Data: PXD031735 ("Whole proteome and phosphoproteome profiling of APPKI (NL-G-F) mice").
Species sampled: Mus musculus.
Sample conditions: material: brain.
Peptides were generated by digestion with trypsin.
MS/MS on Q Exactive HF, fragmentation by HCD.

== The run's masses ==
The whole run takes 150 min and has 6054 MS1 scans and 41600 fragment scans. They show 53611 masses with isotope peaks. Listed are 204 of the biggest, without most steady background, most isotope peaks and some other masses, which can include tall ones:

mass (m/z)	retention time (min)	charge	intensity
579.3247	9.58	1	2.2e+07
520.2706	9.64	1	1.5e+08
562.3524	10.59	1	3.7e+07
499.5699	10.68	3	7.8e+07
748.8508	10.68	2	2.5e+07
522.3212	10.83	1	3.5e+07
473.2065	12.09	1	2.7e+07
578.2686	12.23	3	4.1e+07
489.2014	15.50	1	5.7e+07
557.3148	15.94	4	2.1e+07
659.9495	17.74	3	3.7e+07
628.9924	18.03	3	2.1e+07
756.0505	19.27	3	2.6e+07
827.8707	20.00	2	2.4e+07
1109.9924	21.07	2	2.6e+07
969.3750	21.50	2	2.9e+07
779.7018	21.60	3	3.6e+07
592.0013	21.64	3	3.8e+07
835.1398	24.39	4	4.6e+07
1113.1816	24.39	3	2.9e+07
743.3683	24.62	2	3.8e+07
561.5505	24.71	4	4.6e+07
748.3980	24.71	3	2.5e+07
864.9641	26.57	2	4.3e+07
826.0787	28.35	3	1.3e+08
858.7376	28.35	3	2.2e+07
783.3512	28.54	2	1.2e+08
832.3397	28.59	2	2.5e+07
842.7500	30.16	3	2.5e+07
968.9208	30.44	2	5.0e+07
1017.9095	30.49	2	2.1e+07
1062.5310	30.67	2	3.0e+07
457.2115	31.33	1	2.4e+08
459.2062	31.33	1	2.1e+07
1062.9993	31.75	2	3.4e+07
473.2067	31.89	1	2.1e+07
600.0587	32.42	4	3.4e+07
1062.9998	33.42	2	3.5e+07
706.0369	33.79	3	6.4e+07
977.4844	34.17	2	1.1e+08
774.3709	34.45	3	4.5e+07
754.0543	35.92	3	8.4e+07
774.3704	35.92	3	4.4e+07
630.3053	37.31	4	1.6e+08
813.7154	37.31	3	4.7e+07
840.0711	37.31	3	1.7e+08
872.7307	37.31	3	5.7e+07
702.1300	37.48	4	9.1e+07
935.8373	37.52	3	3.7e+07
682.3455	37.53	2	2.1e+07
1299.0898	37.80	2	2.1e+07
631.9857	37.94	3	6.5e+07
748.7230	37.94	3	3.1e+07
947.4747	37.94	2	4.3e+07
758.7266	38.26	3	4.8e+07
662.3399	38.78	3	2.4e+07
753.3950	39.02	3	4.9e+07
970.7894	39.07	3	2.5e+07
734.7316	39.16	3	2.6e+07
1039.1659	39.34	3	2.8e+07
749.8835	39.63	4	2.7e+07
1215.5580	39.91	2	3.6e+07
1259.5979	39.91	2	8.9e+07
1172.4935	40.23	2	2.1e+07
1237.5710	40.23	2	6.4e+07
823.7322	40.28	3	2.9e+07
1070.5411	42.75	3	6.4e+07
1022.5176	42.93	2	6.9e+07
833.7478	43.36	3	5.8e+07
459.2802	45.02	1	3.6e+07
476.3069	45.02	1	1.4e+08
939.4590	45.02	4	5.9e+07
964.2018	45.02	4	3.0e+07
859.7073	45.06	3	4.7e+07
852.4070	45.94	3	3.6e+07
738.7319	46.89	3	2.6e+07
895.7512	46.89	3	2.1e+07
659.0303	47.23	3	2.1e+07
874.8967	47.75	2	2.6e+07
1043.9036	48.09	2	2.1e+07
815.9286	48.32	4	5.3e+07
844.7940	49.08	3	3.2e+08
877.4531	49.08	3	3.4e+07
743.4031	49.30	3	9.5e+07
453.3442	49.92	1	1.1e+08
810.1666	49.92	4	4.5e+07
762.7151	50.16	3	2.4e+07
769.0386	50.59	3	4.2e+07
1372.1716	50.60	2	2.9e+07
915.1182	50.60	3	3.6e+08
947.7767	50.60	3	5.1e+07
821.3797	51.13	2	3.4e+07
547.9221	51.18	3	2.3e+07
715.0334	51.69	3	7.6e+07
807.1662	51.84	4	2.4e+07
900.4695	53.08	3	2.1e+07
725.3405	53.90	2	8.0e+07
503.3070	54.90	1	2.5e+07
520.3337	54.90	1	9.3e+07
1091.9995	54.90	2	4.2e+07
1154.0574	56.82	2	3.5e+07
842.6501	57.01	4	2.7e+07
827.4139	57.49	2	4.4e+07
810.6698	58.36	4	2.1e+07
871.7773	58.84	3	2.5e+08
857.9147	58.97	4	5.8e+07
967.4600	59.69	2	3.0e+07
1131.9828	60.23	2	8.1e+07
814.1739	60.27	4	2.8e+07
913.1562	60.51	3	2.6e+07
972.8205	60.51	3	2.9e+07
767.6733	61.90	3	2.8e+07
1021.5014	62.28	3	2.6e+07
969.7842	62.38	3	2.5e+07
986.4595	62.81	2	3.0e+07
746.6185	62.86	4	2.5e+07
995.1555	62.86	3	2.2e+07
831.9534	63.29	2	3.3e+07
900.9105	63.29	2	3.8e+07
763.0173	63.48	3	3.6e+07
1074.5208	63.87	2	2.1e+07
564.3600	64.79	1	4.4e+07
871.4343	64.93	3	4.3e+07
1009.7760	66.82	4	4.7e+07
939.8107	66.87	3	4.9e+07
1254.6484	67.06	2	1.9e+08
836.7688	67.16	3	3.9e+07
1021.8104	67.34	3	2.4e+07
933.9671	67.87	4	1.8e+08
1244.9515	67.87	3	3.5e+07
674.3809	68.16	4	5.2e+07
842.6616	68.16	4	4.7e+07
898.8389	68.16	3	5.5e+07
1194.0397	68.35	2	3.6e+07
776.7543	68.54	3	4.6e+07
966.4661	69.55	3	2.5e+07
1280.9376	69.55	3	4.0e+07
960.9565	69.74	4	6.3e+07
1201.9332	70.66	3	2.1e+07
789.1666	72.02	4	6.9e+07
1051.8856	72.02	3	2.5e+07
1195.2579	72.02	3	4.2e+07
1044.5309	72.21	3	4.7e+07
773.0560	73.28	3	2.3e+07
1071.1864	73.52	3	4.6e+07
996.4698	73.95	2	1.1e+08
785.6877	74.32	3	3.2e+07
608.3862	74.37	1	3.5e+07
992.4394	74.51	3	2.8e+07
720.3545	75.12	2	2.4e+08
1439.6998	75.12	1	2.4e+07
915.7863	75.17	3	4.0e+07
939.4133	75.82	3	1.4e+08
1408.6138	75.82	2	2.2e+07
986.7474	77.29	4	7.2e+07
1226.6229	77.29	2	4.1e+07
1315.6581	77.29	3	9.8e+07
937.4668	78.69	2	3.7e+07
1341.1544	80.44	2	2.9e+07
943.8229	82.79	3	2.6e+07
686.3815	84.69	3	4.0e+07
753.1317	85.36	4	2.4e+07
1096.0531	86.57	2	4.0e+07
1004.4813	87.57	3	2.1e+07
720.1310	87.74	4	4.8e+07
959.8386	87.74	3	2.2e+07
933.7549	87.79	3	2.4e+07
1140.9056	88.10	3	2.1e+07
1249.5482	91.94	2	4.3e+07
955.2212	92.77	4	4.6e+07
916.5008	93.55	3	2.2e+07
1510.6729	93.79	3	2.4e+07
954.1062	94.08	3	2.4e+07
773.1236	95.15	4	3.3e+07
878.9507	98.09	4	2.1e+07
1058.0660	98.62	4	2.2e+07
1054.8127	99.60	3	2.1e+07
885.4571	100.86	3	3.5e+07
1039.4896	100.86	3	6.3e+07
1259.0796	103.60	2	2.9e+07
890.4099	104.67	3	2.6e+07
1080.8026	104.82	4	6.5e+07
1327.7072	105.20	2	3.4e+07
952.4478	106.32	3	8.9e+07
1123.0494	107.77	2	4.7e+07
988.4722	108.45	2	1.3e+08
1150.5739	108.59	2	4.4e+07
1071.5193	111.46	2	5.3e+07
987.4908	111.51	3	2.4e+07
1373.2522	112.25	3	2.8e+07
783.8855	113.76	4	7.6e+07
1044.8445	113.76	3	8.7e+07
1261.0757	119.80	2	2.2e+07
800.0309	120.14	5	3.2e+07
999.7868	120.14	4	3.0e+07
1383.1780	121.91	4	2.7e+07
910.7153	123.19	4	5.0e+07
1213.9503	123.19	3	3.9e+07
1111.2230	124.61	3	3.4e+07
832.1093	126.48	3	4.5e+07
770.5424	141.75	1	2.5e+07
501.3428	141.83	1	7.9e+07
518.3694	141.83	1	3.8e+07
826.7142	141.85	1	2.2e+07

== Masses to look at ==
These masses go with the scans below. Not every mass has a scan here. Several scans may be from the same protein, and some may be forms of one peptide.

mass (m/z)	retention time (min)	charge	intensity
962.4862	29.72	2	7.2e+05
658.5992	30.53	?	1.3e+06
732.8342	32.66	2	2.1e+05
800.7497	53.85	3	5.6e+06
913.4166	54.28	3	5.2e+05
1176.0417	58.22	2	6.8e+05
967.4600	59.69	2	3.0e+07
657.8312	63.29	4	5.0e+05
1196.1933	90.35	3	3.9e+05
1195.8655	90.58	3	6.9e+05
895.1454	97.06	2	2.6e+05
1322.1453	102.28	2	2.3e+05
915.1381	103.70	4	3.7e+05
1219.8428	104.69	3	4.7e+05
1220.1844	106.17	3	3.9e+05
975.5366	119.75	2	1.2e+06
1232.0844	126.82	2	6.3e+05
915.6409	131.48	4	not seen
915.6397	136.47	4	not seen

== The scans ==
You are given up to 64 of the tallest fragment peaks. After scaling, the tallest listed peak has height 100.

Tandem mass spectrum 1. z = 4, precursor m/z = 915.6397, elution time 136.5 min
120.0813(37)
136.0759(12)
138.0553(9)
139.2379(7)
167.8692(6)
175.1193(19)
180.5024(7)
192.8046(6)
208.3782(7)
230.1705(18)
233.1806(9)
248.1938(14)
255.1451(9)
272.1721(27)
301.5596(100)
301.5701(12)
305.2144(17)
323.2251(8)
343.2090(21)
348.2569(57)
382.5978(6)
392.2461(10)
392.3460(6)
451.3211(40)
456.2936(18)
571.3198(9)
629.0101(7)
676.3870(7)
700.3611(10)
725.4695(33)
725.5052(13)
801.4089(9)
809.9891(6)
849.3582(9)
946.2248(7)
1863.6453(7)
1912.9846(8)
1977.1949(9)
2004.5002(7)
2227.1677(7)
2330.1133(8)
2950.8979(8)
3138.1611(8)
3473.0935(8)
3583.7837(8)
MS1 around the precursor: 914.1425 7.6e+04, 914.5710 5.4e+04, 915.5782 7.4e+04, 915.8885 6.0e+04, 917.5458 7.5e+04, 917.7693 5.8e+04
Peak labels: [(120.0813, "imm F"), (136.0759, "imm Y"), (175.1193, "y1"), (255.1451, "y2-17"), (272.1721, "y2"), (305.2144, "tag ion"), (343.2090, "y3"), (456.2936, "y4"), (571.3198, "y5"), (700.3611, "y6"), (801.4089, "y7"), (849.3582, "b12-98^2")]
Likeliest peptide: (+304.21)-RTDS(+79.97)THS(+79.97)SNESEYTFSSEFAETEDIAPR selected as M+2, probability 0.10; alternatively (+304.21)-RTDSTHS(+79.97)SNES(+79.97)EYTFSSEFAETEDIAPR selected as M+2, probability 0.05; alternatively (+304.21)-RTDS(+79.97)THSS(+79.97)NESEYTFSSEFAETEDIAPR selected as M+2, probability 0.05; alternatively (+304.21)-RTDSTHS(+79.97)S(+79.97)NESEYTFSSEFAETEDIAPR selected as M+2, probability 0.05
The site of the modification is ambiguous.

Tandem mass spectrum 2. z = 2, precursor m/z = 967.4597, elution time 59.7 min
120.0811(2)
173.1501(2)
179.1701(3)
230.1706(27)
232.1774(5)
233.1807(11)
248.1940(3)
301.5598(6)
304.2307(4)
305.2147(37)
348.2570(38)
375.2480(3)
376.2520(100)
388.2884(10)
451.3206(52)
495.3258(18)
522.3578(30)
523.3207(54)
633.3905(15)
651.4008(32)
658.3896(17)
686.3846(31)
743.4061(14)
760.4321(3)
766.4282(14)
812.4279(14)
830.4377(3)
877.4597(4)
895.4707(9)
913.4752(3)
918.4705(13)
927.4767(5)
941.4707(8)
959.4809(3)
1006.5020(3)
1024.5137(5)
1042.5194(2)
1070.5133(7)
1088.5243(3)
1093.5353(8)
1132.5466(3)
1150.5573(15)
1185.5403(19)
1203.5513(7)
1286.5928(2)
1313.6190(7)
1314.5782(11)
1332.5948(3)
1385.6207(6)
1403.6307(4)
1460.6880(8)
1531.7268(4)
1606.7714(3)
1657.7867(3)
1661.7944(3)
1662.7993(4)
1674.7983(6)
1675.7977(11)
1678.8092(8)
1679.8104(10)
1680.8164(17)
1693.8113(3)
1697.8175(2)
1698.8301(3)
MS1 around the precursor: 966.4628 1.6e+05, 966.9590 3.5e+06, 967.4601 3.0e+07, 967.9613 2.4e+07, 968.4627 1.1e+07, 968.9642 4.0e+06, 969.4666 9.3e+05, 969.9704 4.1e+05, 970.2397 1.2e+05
Peak labels: [(120.0811, "imm F"), (305.2147, "tag ion"), (348.2570, "a1"), (376.2520, "b1"), (451.3206, "y1"), (495.3258, "a2"), (522.3578, "y2"), (523.3207, "b2"), (633.3905, "y3-18"), (651.4008, "y3"), (658.3896, "a3"), (686.3846, "b3"), (743.4061, "b4"), (766.4282, "y4"), (812.4279, "b5-98"), (877.4597, "y5-18"), (895.4707, "y5"), (918.4705, "prec-98^2"), (941.4707, "b6-98"), (1006.5020, "y6-18"), (1024.5137, "y6"), (1070.5133, "b7-98"), (1093.5353, "y7-98"), (1150.5573, "y8-98"), (1185.5403, "b8-98"), (1313.6190, "y9-98"), (1314.5782, "b9-98"), (1385.6207, "b10-98"), (1460.6880, "y10-98")]
Likeliest peptide: (+304.21)-AFYGS(+79.97)EEDEAK(+304.21), probability 0.99

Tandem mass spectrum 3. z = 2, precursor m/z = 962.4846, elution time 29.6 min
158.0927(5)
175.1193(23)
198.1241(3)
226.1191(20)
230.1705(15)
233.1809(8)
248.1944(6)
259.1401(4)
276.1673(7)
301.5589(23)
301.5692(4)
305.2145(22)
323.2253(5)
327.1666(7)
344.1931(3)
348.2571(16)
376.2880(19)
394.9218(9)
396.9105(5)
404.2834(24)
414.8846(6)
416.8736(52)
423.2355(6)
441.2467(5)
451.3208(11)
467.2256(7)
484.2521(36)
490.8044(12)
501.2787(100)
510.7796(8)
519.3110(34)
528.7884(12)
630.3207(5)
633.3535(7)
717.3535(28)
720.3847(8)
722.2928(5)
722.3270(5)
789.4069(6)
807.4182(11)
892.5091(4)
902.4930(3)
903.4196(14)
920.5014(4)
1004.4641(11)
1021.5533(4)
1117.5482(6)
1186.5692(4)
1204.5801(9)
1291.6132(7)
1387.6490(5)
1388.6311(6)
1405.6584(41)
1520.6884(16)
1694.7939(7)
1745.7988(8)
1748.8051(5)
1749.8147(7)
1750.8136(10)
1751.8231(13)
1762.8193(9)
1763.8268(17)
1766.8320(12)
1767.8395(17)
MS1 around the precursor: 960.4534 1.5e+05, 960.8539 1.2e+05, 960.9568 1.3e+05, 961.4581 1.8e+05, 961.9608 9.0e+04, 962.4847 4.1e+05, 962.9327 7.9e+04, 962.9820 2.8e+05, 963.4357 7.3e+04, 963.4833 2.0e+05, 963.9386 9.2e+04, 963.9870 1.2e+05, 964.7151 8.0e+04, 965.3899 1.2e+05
Peak labels: [(158.0927, "y1-17"), (175.1193, "y1"), (198.1241, "int(PQ-28)"), (226.1191, "int(PQ)"), (259.1401, "y2-17"), (276.1673, "y2"), (305.2145, "tag ion"), (327.1666, "int(PQT)"), (376.2880, "a1"), (404.2834, "b1"), (484.2521, "y4-17"), (501.2787, "y4"), (519.3110, "b2"), (630.3207, "y5"), (633.3535, "b3"), (717.3535, "y6"), (720.3847, "b4"), (789.4069, "b5-18"), (807.4182, "b5"), (892.5091, "a6"), (902.4930, "b6-18"), (903.4196, "y8"), (920.5014, "b6"), (1004.4641, "y9"), (1021.5533, "b7"), (1117.5482, "y10"), (1186.5692, "y11-18"), (1204.5801, "y11"), (1291.6132, "y12"), (1387.6490, "y13-18"), (1388.6311, "y13-17"), (1405.6584, "y13"), (1520.6884, "y14")]
Likeliest peptide: (+304.21)-VDNSSLTGESEPQTR, probability 0.99

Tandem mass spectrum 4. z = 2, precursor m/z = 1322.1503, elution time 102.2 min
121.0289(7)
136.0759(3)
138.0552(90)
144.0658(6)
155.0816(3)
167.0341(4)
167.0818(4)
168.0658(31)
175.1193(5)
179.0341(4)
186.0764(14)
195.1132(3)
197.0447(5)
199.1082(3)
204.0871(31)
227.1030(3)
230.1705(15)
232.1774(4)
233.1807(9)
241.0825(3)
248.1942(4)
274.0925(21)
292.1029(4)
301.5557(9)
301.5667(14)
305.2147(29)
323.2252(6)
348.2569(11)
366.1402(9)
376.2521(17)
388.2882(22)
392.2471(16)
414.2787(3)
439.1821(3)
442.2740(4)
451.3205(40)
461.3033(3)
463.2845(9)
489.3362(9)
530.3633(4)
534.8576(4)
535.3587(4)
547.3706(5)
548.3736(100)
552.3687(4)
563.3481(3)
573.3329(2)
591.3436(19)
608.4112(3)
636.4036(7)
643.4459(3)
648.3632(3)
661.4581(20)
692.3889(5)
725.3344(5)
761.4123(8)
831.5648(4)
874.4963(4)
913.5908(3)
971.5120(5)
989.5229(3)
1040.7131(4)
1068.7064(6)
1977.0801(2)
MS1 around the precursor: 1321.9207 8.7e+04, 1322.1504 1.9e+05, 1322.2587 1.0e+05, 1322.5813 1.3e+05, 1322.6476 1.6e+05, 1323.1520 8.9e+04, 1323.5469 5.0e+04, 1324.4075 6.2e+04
Peak labels: [(305.2147, "tag ion"), (392.2471, "b1"), (451.3205, "y1"), (463.2845, "b2"), (530.3633, "y2-18"), (548.3736, "y2"), (563.3481, "a3"), (573.3329, "b3-18"), (591.3436, "b3"), (643.4459, "y3-18"), (661.4581, "y3"), (692.3889, "b4"), (761.4123, "b5-98"), (831.5648, "y5"), (874.4963, "b6-98"), (989.5229, "b7-98")]
Likeliest peptide: (+304.21)-SAQTS(+79.97)LDSQEEAT(+79.97)GILPK(+304.21), probability 0.50; alternatively (+304.21)-SAQTS(+79.97)LDS(+79.97)QEEATGILPK(+304.21), probability 0.35; alternatively (+304.21)-SAQTSLDS(+79.97)QEEAT(+79.97)GILPK(+304.21), probability 0.10
The site of the modification is ambiguous.

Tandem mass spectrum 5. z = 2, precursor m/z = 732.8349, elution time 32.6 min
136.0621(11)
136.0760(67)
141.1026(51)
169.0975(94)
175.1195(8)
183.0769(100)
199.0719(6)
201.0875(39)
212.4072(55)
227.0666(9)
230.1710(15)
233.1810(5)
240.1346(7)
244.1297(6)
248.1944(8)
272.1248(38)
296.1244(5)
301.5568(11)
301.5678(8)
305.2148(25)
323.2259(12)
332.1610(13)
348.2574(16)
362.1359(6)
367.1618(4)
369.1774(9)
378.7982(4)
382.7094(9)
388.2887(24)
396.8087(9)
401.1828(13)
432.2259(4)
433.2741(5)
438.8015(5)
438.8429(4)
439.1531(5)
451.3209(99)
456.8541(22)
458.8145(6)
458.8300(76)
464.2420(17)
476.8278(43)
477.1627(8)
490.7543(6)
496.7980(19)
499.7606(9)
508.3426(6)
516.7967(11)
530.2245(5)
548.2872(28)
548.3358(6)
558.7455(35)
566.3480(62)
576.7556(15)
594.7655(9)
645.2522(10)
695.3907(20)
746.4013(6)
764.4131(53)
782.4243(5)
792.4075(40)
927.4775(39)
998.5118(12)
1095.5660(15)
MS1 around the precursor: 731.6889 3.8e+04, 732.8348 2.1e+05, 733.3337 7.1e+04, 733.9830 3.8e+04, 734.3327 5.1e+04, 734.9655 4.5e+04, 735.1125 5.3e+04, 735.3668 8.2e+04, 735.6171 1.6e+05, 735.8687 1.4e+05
Peak labels: [(136.0760, "imm Y"), (141.1026, "int(AP-28)"), (169.0975, "int(AP)"), (183.0769, "b2-18"), (201.0875, "b2"), (240.1346, "int(AAP)"), (244.1297, "a3"), (272.1248, "b3"), (305.2148, "tag ion"), (332.1610, "int(PAY)"), (369.1774, "b4"), (451.3209, "y1"), (464.2420, "y5-98^2"), (499.7606, "y6-98^2"), (548.2872, "y7-98^2"), (548.3358, "y2-18"), (566.3480, "y2"), (695.3907, "y3"), (764.4131, "y4-98"), (927.4775, "y5-98"), (998.5118, "y6-98"), (1095.5660, "y7-98")]
Likeliest peptide: (+42.01)-SAAPAYS(+79.97)EDK(+304.21), probability 0.99

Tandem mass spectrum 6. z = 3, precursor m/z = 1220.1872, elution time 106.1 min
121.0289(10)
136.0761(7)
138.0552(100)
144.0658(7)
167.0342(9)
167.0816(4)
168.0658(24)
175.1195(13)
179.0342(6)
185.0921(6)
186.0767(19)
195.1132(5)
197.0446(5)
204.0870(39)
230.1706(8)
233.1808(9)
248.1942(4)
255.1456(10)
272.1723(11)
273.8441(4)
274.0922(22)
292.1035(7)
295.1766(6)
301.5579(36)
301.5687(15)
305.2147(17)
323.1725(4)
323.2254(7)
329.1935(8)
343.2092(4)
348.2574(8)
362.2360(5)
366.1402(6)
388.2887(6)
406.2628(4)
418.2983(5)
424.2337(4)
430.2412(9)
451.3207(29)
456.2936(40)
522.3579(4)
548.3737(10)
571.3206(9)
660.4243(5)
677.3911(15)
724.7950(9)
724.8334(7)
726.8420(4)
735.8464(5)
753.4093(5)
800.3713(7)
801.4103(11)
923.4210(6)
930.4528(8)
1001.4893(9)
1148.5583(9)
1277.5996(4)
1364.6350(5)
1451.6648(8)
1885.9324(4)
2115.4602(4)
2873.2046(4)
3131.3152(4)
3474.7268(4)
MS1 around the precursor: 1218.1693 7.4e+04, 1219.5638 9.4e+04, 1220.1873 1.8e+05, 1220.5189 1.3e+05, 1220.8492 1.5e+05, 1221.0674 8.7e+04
Peak labels: [(136.0761, "imm Y"), (175.1195, "y1"), (255.1456, "y2-17"), (272.1723, "y2"), (305.2147, "tag ion"), (343.2092, "y3"), (424.2337, "b5-98^2"), (456.2936, "y4"), (571.3206, "y5"), (677.3911, "b3"), (801.4103, "y7"), (923.4210, "y16-17^2"), (930.4528, "y8"), (1001.4893, "y9"), (1148.5583, "y10"), (1277.5996, "y11"), (1364.6350, "y12"), (1451.6648, "y13")]
Likeliest peptide: (+304.21)-RTDST(+79.97)HSS(+79.97)NESEYTFSSEFAETEDIAPR selected as M+1, probability 0.10; alternatively (+304.21)-RTDST(+79.97)HS(+79.97)SNESEYTFSSEFAETEDIAPR selected as M+1, probability 0.10; alternatively (+304.21)-RTDS(+79.97)THS(+79.97)SNESEYTFSSEFAETEDIAPR selected as M+1, probability 0.10; alternatively (+304.21)-RTDS(+79.97)THSS(+79.97)NESEYTFSSEFAETEDIAPR selected as M+1, probability 0.10
The site of the modification is ambiguous.

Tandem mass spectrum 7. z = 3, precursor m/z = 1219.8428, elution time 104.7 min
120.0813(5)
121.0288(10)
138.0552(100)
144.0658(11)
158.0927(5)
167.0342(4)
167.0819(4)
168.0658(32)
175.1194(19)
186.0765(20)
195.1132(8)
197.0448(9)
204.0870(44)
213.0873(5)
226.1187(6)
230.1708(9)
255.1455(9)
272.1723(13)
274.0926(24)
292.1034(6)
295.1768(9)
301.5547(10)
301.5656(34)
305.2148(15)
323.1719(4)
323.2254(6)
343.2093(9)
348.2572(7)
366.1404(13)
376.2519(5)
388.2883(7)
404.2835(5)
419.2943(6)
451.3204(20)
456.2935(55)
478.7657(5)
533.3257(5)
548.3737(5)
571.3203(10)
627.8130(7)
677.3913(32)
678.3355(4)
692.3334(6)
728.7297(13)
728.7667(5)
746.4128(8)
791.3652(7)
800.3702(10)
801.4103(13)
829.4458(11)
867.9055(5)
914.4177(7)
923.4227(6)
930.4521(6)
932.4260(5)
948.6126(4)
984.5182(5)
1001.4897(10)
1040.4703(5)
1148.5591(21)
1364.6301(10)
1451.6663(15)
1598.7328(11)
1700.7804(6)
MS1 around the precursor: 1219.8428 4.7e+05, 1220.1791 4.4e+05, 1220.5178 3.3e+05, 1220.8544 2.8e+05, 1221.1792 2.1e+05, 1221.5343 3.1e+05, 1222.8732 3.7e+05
Peak labels: [(120.0813, "imm F"), (158.0927, "y1-17"), (175.1194, "y1"), (255.1455, "y2-17"), (272.1723, "y2"), (305.2148, "tag ion"), (343.2093, "y3"), (456.2935, "y4"), (571.3203, "y5"), (677.3913, "b3"), (746.4128, "b4-98"), (791.3652, "y14-17^2"), (801.4103, "y7"), (930.4521, "y8"), (984.5182, "b6-98"), (1001.4897, "y9"), (1148.5591, "y10"), (1364.6301, "y12"), (1451.6663, "y13"), (1598.7328, "y14")]
Likeliest peptide: (+304.21)-RTDS(+79.97)THS(+79.97)SNESEYTFSSEFAETEDIAPR, probability 0.15; alternatively (+304.21)-RTDS(+79.97)THSS(+79.97)NESEYTFSSEFAETEDIAPR, probability 0.10; alternatively (+304.21)-RTDS(+79.97)THSSNES(+79.97)EYTFSSEFAETEDIAPR, probability 0.10; alternatively (+304.21)-RTDSTHS(+79.97)S(+79.97)NESEYTFSSEFAETEDIAPR, probability 0.05
The site of the modification is ambiguous.

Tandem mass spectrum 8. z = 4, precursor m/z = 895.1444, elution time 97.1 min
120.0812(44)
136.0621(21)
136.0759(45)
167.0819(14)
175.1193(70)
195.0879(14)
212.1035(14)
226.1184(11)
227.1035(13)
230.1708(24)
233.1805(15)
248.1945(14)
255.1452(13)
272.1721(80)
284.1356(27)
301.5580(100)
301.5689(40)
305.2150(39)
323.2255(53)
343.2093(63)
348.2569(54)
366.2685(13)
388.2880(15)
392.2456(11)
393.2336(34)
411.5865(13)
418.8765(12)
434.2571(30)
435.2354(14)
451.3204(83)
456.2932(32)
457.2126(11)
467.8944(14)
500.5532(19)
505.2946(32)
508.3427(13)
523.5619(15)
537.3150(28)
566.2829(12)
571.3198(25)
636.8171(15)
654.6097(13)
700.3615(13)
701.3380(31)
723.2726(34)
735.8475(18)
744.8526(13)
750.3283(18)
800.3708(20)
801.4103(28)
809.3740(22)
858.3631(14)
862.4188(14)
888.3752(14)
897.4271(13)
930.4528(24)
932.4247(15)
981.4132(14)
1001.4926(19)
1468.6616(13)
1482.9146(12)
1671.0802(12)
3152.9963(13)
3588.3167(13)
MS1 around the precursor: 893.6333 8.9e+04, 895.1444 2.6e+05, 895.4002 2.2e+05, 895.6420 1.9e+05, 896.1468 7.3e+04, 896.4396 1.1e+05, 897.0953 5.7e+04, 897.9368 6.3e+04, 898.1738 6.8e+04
Peak labels: [(120.0812, "imm F"), (136.0759, "imm Y"), (175.1193, "y1"), (255.1452, "y2-17"), (272.1721, "y2"), (305.2150, "tag ion"), (343.2093, "y3"), (456.2932, "y4"), (457.2126, "y8-17^2"), (500.5532, "b10^3"), (571.3198, "y5"), (636.8171, "b9-98^2"), (700.3615, "y6"), (701.3380, "b10-98^2"), (744.8526, "b11-98^2"), (750.3283, "b10^2"), (801.4103, "y7"), (809.3740, "b12-98^2"), (858.3631, "b12^2"), (930.4528, "y8"), (981.4132, "b14-18^2"), (1001.4926, "y9")]
Likeliest peptide: (+304.21)-RTDS(+79.97)THSSNESEYTFSSEFAETEDIAPR, probability 0.35; alternatively (+304.21)-RTDSTHS(+79.97)SNESEYTFSSEFAETEDIAPR, probability 0.20; alternatively (+304.21)-RTDST(+79.97)HSSNESEYTFSSEFAETEDIAPR, probability 0.20; alternatively (+304.21)-RTDSTHSS(+79.97)NESEYTFSSEFAETEDIAPR, probability 0.10
The site of the modification is ambiguous.

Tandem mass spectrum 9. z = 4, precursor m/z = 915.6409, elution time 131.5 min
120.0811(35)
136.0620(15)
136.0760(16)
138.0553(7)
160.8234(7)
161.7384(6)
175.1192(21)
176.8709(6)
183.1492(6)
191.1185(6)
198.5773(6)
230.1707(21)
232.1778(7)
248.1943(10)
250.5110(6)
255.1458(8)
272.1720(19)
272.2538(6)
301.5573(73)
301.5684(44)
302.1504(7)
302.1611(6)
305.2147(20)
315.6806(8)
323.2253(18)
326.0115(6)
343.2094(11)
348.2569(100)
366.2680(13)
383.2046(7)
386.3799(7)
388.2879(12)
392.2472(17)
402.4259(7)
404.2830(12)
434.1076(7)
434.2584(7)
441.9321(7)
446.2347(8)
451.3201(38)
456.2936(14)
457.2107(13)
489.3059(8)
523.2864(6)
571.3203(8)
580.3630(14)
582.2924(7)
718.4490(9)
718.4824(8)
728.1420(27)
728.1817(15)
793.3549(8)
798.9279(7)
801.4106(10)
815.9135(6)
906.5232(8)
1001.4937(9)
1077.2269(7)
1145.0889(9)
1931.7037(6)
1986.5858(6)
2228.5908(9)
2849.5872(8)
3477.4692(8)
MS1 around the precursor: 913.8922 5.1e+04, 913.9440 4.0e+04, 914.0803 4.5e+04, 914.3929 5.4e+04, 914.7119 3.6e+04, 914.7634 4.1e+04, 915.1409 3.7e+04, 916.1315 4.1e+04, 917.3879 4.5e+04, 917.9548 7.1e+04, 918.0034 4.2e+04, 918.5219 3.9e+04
Peak labels: -
Likeliest peptide: unidentified

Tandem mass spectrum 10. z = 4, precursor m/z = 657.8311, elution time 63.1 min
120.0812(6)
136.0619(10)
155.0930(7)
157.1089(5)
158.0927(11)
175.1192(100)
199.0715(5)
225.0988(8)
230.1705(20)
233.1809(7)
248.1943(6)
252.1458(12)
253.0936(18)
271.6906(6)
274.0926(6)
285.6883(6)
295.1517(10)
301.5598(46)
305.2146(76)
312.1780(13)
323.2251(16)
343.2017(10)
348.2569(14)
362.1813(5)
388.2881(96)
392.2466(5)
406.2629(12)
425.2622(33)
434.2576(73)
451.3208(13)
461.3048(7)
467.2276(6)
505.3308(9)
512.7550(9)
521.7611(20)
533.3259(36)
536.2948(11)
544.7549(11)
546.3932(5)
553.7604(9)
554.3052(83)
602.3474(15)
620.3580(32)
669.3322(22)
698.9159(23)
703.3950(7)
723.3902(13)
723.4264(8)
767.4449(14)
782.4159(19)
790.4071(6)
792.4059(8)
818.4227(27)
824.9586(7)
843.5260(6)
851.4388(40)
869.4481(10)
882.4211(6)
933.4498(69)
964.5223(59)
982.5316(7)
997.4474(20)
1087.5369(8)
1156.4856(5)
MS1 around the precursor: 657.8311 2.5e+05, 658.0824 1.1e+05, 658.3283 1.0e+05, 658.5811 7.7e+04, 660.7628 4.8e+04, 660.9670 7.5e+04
Peak labels: [(157.1089, "y1-18"), (158.0927, "y1-17"), (175.1192, "y1"), (225.0988, "int(DH-28)"), (253.0936, "int(DH)"), (295.1517, "y2-17"), (305.2146, "tag ion"), (312.1780, "y2"), (406.2629, "a1"), (425.2622, "y3"), (434.2576, "b1"), (505.3308, "a2"), (533.3259, "b2"), (536.2948, "y4-18"), (546.3932, "int(K(+304.21)L)"), (554.3052, "y4"), (602.3474, "b3-18"), (620.3580, "b3"), (669.3322, "y5"), (698.9159, "y9-98^2"), (703.3950, "b4-64"), (767.4449, "y10-98^2"), (782.4159, "y6"), (818.4227, "b5-64"), (824.9586, "y11-98^2"), (851.4388, "y7-98"), (882.4211, "b5"), (933.4498, "b6-64"), (964.5223, "y8-98"), (997.4474, "b6")]
Likeliest peptide: (+304.21)-EVSM(+15.99)DDHK(+304.21)LS(+79.97)LDELHR, probability 0.99

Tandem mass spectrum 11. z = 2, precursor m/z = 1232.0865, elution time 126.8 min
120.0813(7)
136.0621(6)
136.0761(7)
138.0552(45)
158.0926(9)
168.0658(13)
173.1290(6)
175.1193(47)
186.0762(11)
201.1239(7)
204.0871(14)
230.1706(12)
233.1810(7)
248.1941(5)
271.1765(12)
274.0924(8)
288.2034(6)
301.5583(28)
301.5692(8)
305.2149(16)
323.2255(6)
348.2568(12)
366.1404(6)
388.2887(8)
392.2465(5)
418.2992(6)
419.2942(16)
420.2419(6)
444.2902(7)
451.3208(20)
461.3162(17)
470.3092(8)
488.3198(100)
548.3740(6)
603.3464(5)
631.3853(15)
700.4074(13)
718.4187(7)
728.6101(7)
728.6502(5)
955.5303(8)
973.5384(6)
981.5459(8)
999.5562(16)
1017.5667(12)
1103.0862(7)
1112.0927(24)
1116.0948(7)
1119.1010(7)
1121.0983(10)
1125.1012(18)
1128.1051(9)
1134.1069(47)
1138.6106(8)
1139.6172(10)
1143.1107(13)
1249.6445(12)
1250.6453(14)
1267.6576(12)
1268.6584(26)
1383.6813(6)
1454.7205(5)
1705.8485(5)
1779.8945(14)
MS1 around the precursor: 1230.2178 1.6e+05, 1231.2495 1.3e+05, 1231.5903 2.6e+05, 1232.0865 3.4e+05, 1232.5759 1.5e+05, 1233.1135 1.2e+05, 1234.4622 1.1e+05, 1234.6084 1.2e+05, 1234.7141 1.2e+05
Peak labels: [(136.0761, "imm Y"), (158.0926, "y1-17"), (175.1193, "y1"), (271.1765, "y2-17"), (288.2034, "y2"), (305.2149, "tag ion"), (461.3162, "b1"), (470.3092, "y4-18"), (488.3198, "y4"), (603.3464, "y5"), (631.3853, "b3-98"), (718.4187, "b4-98"), (1017.5667, "b7-98"), (1249.6445, "y11-98"), (1250.6453, "y11-98 13C")]
Likeliest peptide: (+304.21)-RTS(+79.97)SIADEGT(+79.97)YTLDSILR selected as M+1, probability 0.20; alternatively (+304.21)-RTS(+79.97)SIADEGTYT(+79.97)LDSILR selected as M+1, probability 0.20; alternatively (+304.21)-RTSS(+79.97)IADEGT(+79.97)YTLDSILR selected as M+1, probability 0.15; alternatively (+304.21)-RTSS(+79.97)IADEGTYT(+79.97)LDSILR selected as M+1, probability 0.10
The site of the modification is ambiguous.

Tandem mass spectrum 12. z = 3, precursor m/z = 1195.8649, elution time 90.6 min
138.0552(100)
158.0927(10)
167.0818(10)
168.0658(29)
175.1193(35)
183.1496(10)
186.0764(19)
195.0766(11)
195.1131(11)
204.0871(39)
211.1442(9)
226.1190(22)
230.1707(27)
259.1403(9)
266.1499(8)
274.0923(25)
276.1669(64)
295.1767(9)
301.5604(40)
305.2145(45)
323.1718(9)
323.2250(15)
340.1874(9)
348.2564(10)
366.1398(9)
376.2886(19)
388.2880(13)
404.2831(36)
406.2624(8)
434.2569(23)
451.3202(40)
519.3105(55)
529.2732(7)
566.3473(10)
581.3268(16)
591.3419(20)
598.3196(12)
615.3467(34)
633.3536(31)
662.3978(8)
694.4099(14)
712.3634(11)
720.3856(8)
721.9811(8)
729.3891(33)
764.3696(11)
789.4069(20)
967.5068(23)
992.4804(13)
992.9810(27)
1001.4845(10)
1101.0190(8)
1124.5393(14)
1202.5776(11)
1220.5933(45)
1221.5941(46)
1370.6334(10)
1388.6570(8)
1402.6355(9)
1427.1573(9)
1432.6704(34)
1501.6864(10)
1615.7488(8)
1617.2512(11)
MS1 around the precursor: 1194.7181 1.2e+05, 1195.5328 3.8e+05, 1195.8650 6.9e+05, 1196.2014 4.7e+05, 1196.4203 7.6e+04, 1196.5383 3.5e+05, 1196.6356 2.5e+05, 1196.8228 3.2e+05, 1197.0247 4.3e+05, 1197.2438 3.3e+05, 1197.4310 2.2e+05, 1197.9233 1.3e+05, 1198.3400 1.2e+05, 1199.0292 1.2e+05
Peak labels: [(158.0927, "y1-17"), (175.1193, "y1"), (259.1403, "y2-17"), (276.1669, "y2"), (305.2145, "tag ion"), (340.1874, "int(PLE)"), (376.2886, "a1"), (404.2831, "b1"), (519.3105, "b2"), (598.3196, "y5-17"), (615.3467, "y5"), (633.3536, "b3"), (712.3634, "y6-17"), (720.3856, "b4"), (729.3891, "y6"), (789.4069, "b5-98"), (992.4804, "y17-98^2"), (992.9810, "y17-98^2 13C"), (1202.5776, "y10-18"), (1220.5933, "y10"), (1221.5941, "y10 13C"), (1432.6704, "y12"), (1501.6864, "y13-98")]
Likeliest peptide: (+304.21)-VDNSS(+79.97)LTGESEPQTRS(+79.97)PDFTNENPLETR selected as M+1, probability 0.55; alternatively (+304.21)-VDNSSLT(+79.97)GESEPQTRS(+79.97)PDFTNENPLETR selected as M+1, probability 0.15
The site of the modification is ambiguous.

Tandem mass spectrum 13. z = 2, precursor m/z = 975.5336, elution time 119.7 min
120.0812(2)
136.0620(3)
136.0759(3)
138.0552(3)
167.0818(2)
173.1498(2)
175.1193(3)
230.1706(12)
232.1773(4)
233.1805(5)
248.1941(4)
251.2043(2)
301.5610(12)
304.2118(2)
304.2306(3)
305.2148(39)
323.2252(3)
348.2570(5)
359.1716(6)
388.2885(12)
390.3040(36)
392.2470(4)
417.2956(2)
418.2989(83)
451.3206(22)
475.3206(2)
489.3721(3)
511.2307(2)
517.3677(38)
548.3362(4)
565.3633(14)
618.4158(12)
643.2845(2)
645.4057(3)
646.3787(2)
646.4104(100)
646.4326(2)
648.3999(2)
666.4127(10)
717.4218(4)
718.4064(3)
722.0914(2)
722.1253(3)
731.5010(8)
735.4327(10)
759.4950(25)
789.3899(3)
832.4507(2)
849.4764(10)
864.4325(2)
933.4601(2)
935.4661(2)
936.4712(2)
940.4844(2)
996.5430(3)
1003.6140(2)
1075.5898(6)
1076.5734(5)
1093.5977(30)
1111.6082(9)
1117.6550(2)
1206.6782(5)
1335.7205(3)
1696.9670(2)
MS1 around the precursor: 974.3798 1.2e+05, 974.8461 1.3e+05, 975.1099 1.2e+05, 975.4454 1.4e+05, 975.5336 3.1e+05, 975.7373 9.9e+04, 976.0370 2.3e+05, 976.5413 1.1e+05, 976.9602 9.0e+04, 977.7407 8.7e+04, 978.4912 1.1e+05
Peak labels: [(120.0812, "imm F"), (305.2148, "tag ion"), (359.1716, "int(PFN)"), (390.3040, "a1"), (418.2989, "b1"), (451.3206, "y1"), (489.3721, "a2"), (517.3677, "b2"), (548.3362, "y2-17"), (565.3633, "y2"), (618.4158, "a3"), (646.4104, "b3"), (648.3999, "y3-18"), (666.4127, "y3"), (731.5010, "a4"), (735.4327, "y4-98"), (759.4950, "b4"), (849.4764, "y5-98"), (996.5430, "y6-98"), (1003.6140, "b6"), (1093.5977, "y7-98"), (1117.6550, "b7"), (1206.6782, "y8-98"), (1335.7205, "y9-98")]
Likeliest peptide: (+304.21)-IVEIPFNS(+79.97)TNK(+304.21), probability 0.95

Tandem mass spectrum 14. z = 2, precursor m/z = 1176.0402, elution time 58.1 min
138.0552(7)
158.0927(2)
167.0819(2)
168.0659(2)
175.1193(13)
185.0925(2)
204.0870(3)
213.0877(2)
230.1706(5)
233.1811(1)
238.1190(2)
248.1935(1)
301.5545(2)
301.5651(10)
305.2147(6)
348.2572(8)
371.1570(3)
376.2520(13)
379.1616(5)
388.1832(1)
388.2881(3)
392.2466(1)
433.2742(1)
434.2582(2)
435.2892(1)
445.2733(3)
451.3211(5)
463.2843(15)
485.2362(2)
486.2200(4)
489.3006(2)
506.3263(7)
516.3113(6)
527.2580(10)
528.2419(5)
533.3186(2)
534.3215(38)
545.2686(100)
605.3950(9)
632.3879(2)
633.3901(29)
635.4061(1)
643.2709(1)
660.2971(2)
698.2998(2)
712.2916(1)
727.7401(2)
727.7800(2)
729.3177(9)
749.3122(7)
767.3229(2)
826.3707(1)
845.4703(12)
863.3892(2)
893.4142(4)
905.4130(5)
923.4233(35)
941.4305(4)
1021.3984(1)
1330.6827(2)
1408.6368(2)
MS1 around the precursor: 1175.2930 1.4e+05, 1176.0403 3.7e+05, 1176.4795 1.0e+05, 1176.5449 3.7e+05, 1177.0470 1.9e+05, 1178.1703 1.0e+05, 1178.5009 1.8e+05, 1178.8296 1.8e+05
Peak labels: [(158.0927, "y1-17"), (167.0819, "int(PS-18)"), (175.1193, "y1"), (185.0925, "int(PS)"), (213.0877, "int(PD)"), (305.2147, "tag ion"), (348.2572, "a1"), (371.1570, "int(DPSA)"), (376.2520, "b1"), (435.2892, "a2"), (445.2733, "b2-18"), (463.2843, "b2"), (486.2200, "int(PSSVD)"), (506.3263, "a3"), (516.3113, "b3-18"), (527.2580, "y5-18"), (528.2419, "y5-17"), (534.3215, "b3"), (545.2686, "y5"), (605.3950, "a4"), (633.3901, "b4"), (643.2709, "y6-17"), (660.2971, "y6"), (729.3177, "y7-98"), (826.3707, "y8-98"), (845.4703, "b6"), (923.4233, "y9-98"), (1021.3984, "y9"), (1330.6827, "b11"), (1408.6368, "y14-98")]
Likeliest peptide: (+304.21)-ASAVPDPSSVDPPS(+79.97)DPSADR, probability 0.99

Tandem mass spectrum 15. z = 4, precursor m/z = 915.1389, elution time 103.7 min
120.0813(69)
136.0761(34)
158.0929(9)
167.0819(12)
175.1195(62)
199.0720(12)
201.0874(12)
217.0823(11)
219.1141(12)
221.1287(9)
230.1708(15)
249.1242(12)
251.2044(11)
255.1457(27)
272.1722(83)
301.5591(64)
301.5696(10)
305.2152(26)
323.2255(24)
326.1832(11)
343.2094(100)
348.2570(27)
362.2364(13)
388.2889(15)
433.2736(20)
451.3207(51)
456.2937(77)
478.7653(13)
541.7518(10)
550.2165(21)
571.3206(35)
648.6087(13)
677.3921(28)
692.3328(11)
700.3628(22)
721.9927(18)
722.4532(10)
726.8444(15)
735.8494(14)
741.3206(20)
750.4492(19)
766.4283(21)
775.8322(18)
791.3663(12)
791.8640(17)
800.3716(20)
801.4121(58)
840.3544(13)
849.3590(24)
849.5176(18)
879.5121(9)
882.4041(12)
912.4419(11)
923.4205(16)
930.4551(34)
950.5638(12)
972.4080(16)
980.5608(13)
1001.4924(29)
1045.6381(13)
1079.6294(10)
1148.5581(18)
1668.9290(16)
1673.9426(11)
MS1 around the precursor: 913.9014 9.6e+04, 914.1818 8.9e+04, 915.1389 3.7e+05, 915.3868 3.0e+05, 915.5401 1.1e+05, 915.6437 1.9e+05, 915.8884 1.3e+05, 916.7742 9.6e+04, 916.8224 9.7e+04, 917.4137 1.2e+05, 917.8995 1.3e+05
Peak labels: [(120.0813, "imm F"), (136.0761, "imm Y"), (158.0929, "y1-17"), (175.1195, "y1"), (199.0720, "int(TD-18)"), (201.0874, "int(AE)"), (217.0823, "int(TD)"), (219.1141, "int(FA)"), (221.1287, "int(TF-28)"), (249.1242, "int(TF)"), (255.1457, "y2-17"), (272.1722, "y2"), (305.2152, "tag ion"), (326.1832, "y3-17"), (343.2094, "y3"), (456.2937, "y4"), (541.7518, "b6^2"), (571.3206, "y5"), (677.3921, "b3"), (700.3628, "y6"), (741.3206, "b10-98^2"), (801.4121, "y7"), (849.3590, "b12-98^2"), (912.4419, "y8-18"), (923.4205, "y16-17^2"), (930.4551, "y8"), (1001.4924, "y9"), (1148.5581, "y10")]
Likeliest peptide: (+304.21)-RTDS(+79.97)THSS(+79.97)NESEYTFSSEFAETEDIAPR, probability 0.30; alternatively (+304.21)-RTDS(+79.97)THS(+79.97)SNESEYTFSSEFAETEDIAPR, probability 0.25; alternatively (+304.21)-RTDST(+79.97)HSS(+79.97)NESEYTFSSEFAETEDIAPR, probability 0.15; alternatively (+304.21)-RTDST(+79.97)HS(+79.97)SNESEYTFSSEFAETEDIAPR, probability 0.15
The site of the modification is ambiguous.

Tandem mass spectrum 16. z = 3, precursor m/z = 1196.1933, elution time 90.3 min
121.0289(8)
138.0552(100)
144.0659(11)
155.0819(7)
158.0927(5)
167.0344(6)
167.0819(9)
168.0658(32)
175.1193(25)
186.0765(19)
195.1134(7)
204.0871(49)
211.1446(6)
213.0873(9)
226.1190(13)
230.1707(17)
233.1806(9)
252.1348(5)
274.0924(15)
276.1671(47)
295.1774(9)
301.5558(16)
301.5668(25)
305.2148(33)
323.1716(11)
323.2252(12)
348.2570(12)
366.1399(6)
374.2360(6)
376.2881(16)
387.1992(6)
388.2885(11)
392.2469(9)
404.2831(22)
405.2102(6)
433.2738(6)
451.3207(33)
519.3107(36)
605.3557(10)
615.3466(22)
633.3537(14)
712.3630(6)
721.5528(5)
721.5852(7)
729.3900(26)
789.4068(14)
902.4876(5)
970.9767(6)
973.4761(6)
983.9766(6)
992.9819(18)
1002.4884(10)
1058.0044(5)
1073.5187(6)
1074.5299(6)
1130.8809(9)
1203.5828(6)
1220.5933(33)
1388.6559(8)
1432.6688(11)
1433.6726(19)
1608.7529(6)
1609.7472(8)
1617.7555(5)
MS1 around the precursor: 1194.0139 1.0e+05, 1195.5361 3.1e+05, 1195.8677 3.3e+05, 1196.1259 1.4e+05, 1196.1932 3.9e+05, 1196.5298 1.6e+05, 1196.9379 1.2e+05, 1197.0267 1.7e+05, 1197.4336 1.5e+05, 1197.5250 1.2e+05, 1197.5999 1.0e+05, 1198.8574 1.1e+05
Peak labels: [(158.0927, "y1-17"), (175.1193, "y1"), (276.1671, "y2"), (305.2148, "tag ion"), (376.2881, "a1"), (387.1992, "y3-18"), (404.2831, "b1"), (405.2102, "y3"), (519.3107, "b2"), (605.3557, "a3"), (615.3466, "y5"), (633.3537, "b3"), (712.3630, "y6-17"), (729.3900, "y6"), (789.4068, "b5-98"), (902.4876, "b6-98"), (1073.5187, "y9"), (1074.5299, "y9 13C"), (1220.5933, "y10"), (1432.6688, "y12"), (1433.6726, "y12 13C")]
Likeliest peptide: (+304.21)-VDNSS(+79.97)LTGESEPQTRS(+79.97)PDFTNENPLETR selected as M+2, probability 0.20; alternatively (+304.21)-VDNS(+79.97)SLTGESEPQTRS(+79.97)PDFTNENPLETR selected as M+2, probability 0.20; alternatively (+304.21)-VDNSSLT(+79.97)GESEPQTRS(+79.97)PDFTNENPLETR selected as M+2, probability 0.05; alternatively (+304.21)-VDNSS(+79.97)LTGES(+79.97)EPQTRSPDFTNENPLETR selected as M+2, probability 0.05
The site of the modification is ambiguous.

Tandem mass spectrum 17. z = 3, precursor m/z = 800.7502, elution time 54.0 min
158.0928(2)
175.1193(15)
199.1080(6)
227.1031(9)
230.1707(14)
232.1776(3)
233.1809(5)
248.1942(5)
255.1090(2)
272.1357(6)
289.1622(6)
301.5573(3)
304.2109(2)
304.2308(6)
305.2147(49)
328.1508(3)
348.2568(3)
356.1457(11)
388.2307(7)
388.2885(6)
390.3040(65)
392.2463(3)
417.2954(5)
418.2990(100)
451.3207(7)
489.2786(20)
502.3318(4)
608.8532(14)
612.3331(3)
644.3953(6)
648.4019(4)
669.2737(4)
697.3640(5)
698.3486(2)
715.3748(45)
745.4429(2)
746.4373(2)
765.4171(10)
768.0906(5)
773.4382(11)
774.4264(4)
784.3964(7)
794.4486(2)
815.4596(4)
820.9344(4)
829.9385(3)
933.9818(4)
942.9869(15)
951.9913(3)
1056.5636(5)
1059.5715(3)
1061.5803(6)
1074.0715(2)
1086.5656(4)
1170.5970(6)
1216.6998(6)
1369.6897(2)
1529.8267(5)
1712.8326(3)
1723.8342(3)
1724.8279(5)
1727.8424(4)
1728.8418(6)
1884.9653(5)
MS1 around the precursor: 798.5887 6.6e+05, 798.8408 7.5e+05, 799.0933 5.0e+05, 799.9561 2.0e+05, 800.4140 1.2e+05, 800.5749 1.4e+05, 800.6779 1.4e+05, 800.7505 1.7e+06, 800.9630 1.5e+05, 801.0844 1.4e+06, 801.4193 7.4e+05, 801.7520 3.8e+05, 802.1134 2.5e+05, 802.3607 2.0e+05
Peak labels: [(158.0928, "y1-17"), (175.1193, "y1"), (199.1080, "int(PT)"), (227.1031, "int(PE)"), (272.1357, "y2-17"), (289.1622, "y2"), (305.2147, "tag ion"), (328.1508, "int(EPT)"), (356.1457, "int(PEE)"), (388.2307, "y3"), (390.3040, "a1"), (418.2990, "b1"), (489.2786, "y4"), (608.8532, "y8-98^2"), (644.3953, "b3"), (669.2737, "int(PEEPTD)"), (697.3640, "y6-18"), (698.3486, "y6-17"), (715.3748, "y6"), (745.4429, "a4"), (746.4373, "int(PTDK(+304.21))"), (765.4171, "y11-98^2"), (768.0906, "prec-98^3"), (773.4382, "b4"), (784.3964, "y7-98"), (794.4486, "b9-98^2"), (829.9385, "y12-98^2"), (942.9869, "y14-98^2"), (1086.5656, "b7"), (1216.6998, "y8-98"), (1529.8267, "y11-98"), (1884.9653, "y14-98")]
Likeliest peptide: (+304.21)-IPEEPTDK(+304.21)S(+79.97)PETVNR, probability 0.99

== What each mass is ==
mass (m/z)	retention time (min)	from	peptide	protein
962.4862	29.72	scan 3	(+304.21)-VDNSSLTGESEPQTR	Atp1a1 (or a close relative)
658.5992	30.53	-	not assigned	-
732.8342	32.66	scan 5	(+42.01)-SAAPAYS(+79.97)EDK(+304.21)	Ap3b2
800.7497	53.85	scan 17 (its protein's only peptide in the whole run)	(+304.21)-IPEEPTDK(+304.21)S(+79.97)PETVNR	Mlip (rests on one peptide)
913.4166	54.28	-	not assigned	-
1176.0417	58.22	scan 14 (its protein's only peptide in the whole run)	(+304.21)-ASAVPDPSSVDPPS(+79.97)DPSADR	Amer2 (rests on one peptide)
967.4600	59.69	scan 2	(+304.21)-AFYGS(+79.97)EEDEAK(+304.21)	Ap3b2
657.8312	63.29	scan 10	(+304.21)-EVSM(+15.99)DDHK(+304.21)LS(+79.97)LDELHR	Atp1a1
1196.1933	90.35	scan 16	(+304.21)-VDNSS(+79.97)LTGESEPQTRS(+79.97)PDFTNENPLETR selected as M+2 (only a guess)	Atp1a1, if the peptide is right
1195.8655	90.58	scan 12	(+304.21)-VDNSS(+79.97)LTGESEPQTRS(+79.97)PDFTNENPLETR selected as M+1 (uncertain)	Atp1a1, if the peptide is right
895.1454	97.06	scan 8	(+304.21)-RTDS(+79.97)THSSNESEYTFSSEFAETEDIAPR (site uncertain)	Myo5a
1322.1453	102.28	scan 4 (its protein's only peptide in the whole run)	(+304.21)-SAQTS(+79.97)LDSQEEAT(+79.97)GILPK(+304.21) (site uncertain)	Kiaa0232 (rests on one peptide)
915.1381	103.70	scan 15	(+304.21)-RTDS(+79.97)THSS(+79.97)NESEYTFSSEFAETEDIAPR (site uncertain)	Myo5a
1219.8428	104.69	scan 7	(+304.21)-RTDS(+79.97)THS(+79.97)SNESEYTFSSEFAETEDIAPR (only a guess)	Myo5a, if the peptide is right
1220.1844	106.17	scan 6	(+304.21)-RTDST(+79.97)HSS(+79.97)NESEYTFSSEFAETEDIAPR selected as M+1 (only a guess)	Myo5a, if the peptide is right
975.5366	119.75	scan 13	(+304.21)-IVEIPFNS(+79.97)TNK(+304.21)	Atp1a1
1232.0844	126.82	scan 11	(+304.21)-RTS(+79.97)SIADEGT(+79.97)YTLDSILR selected as M+1 (only a guess)	Myo5a, if the peptide is right
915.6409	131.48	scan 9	not assigned	-
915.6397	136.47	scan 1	(+304.21)-RTDS(+79.97)THS(+79.97)SNESEYTFSSEFAETEDIAPR selected as M+2 (only a guess)	Myo5a, if the peptide is right

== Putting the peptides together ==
- Scans 2 and 5: 2 peptides of AP-3 complex subunit beta-2 (Ap3b2, Q9JME5). These scans cover residues 2-11 and 268-278 of its 1082 residues.
- Scans 3, 10 and 13: 3 peptides of Sodium/potassium-transporting ATPase subunit alpha-1 (Atp1a1, Q8VDN2). These scans cover residues 38-53, 213-227 and 477-487 of its 1023 residues. 1 of the peptides could also come from a close relative. Scans 12 and 16 may belong here too.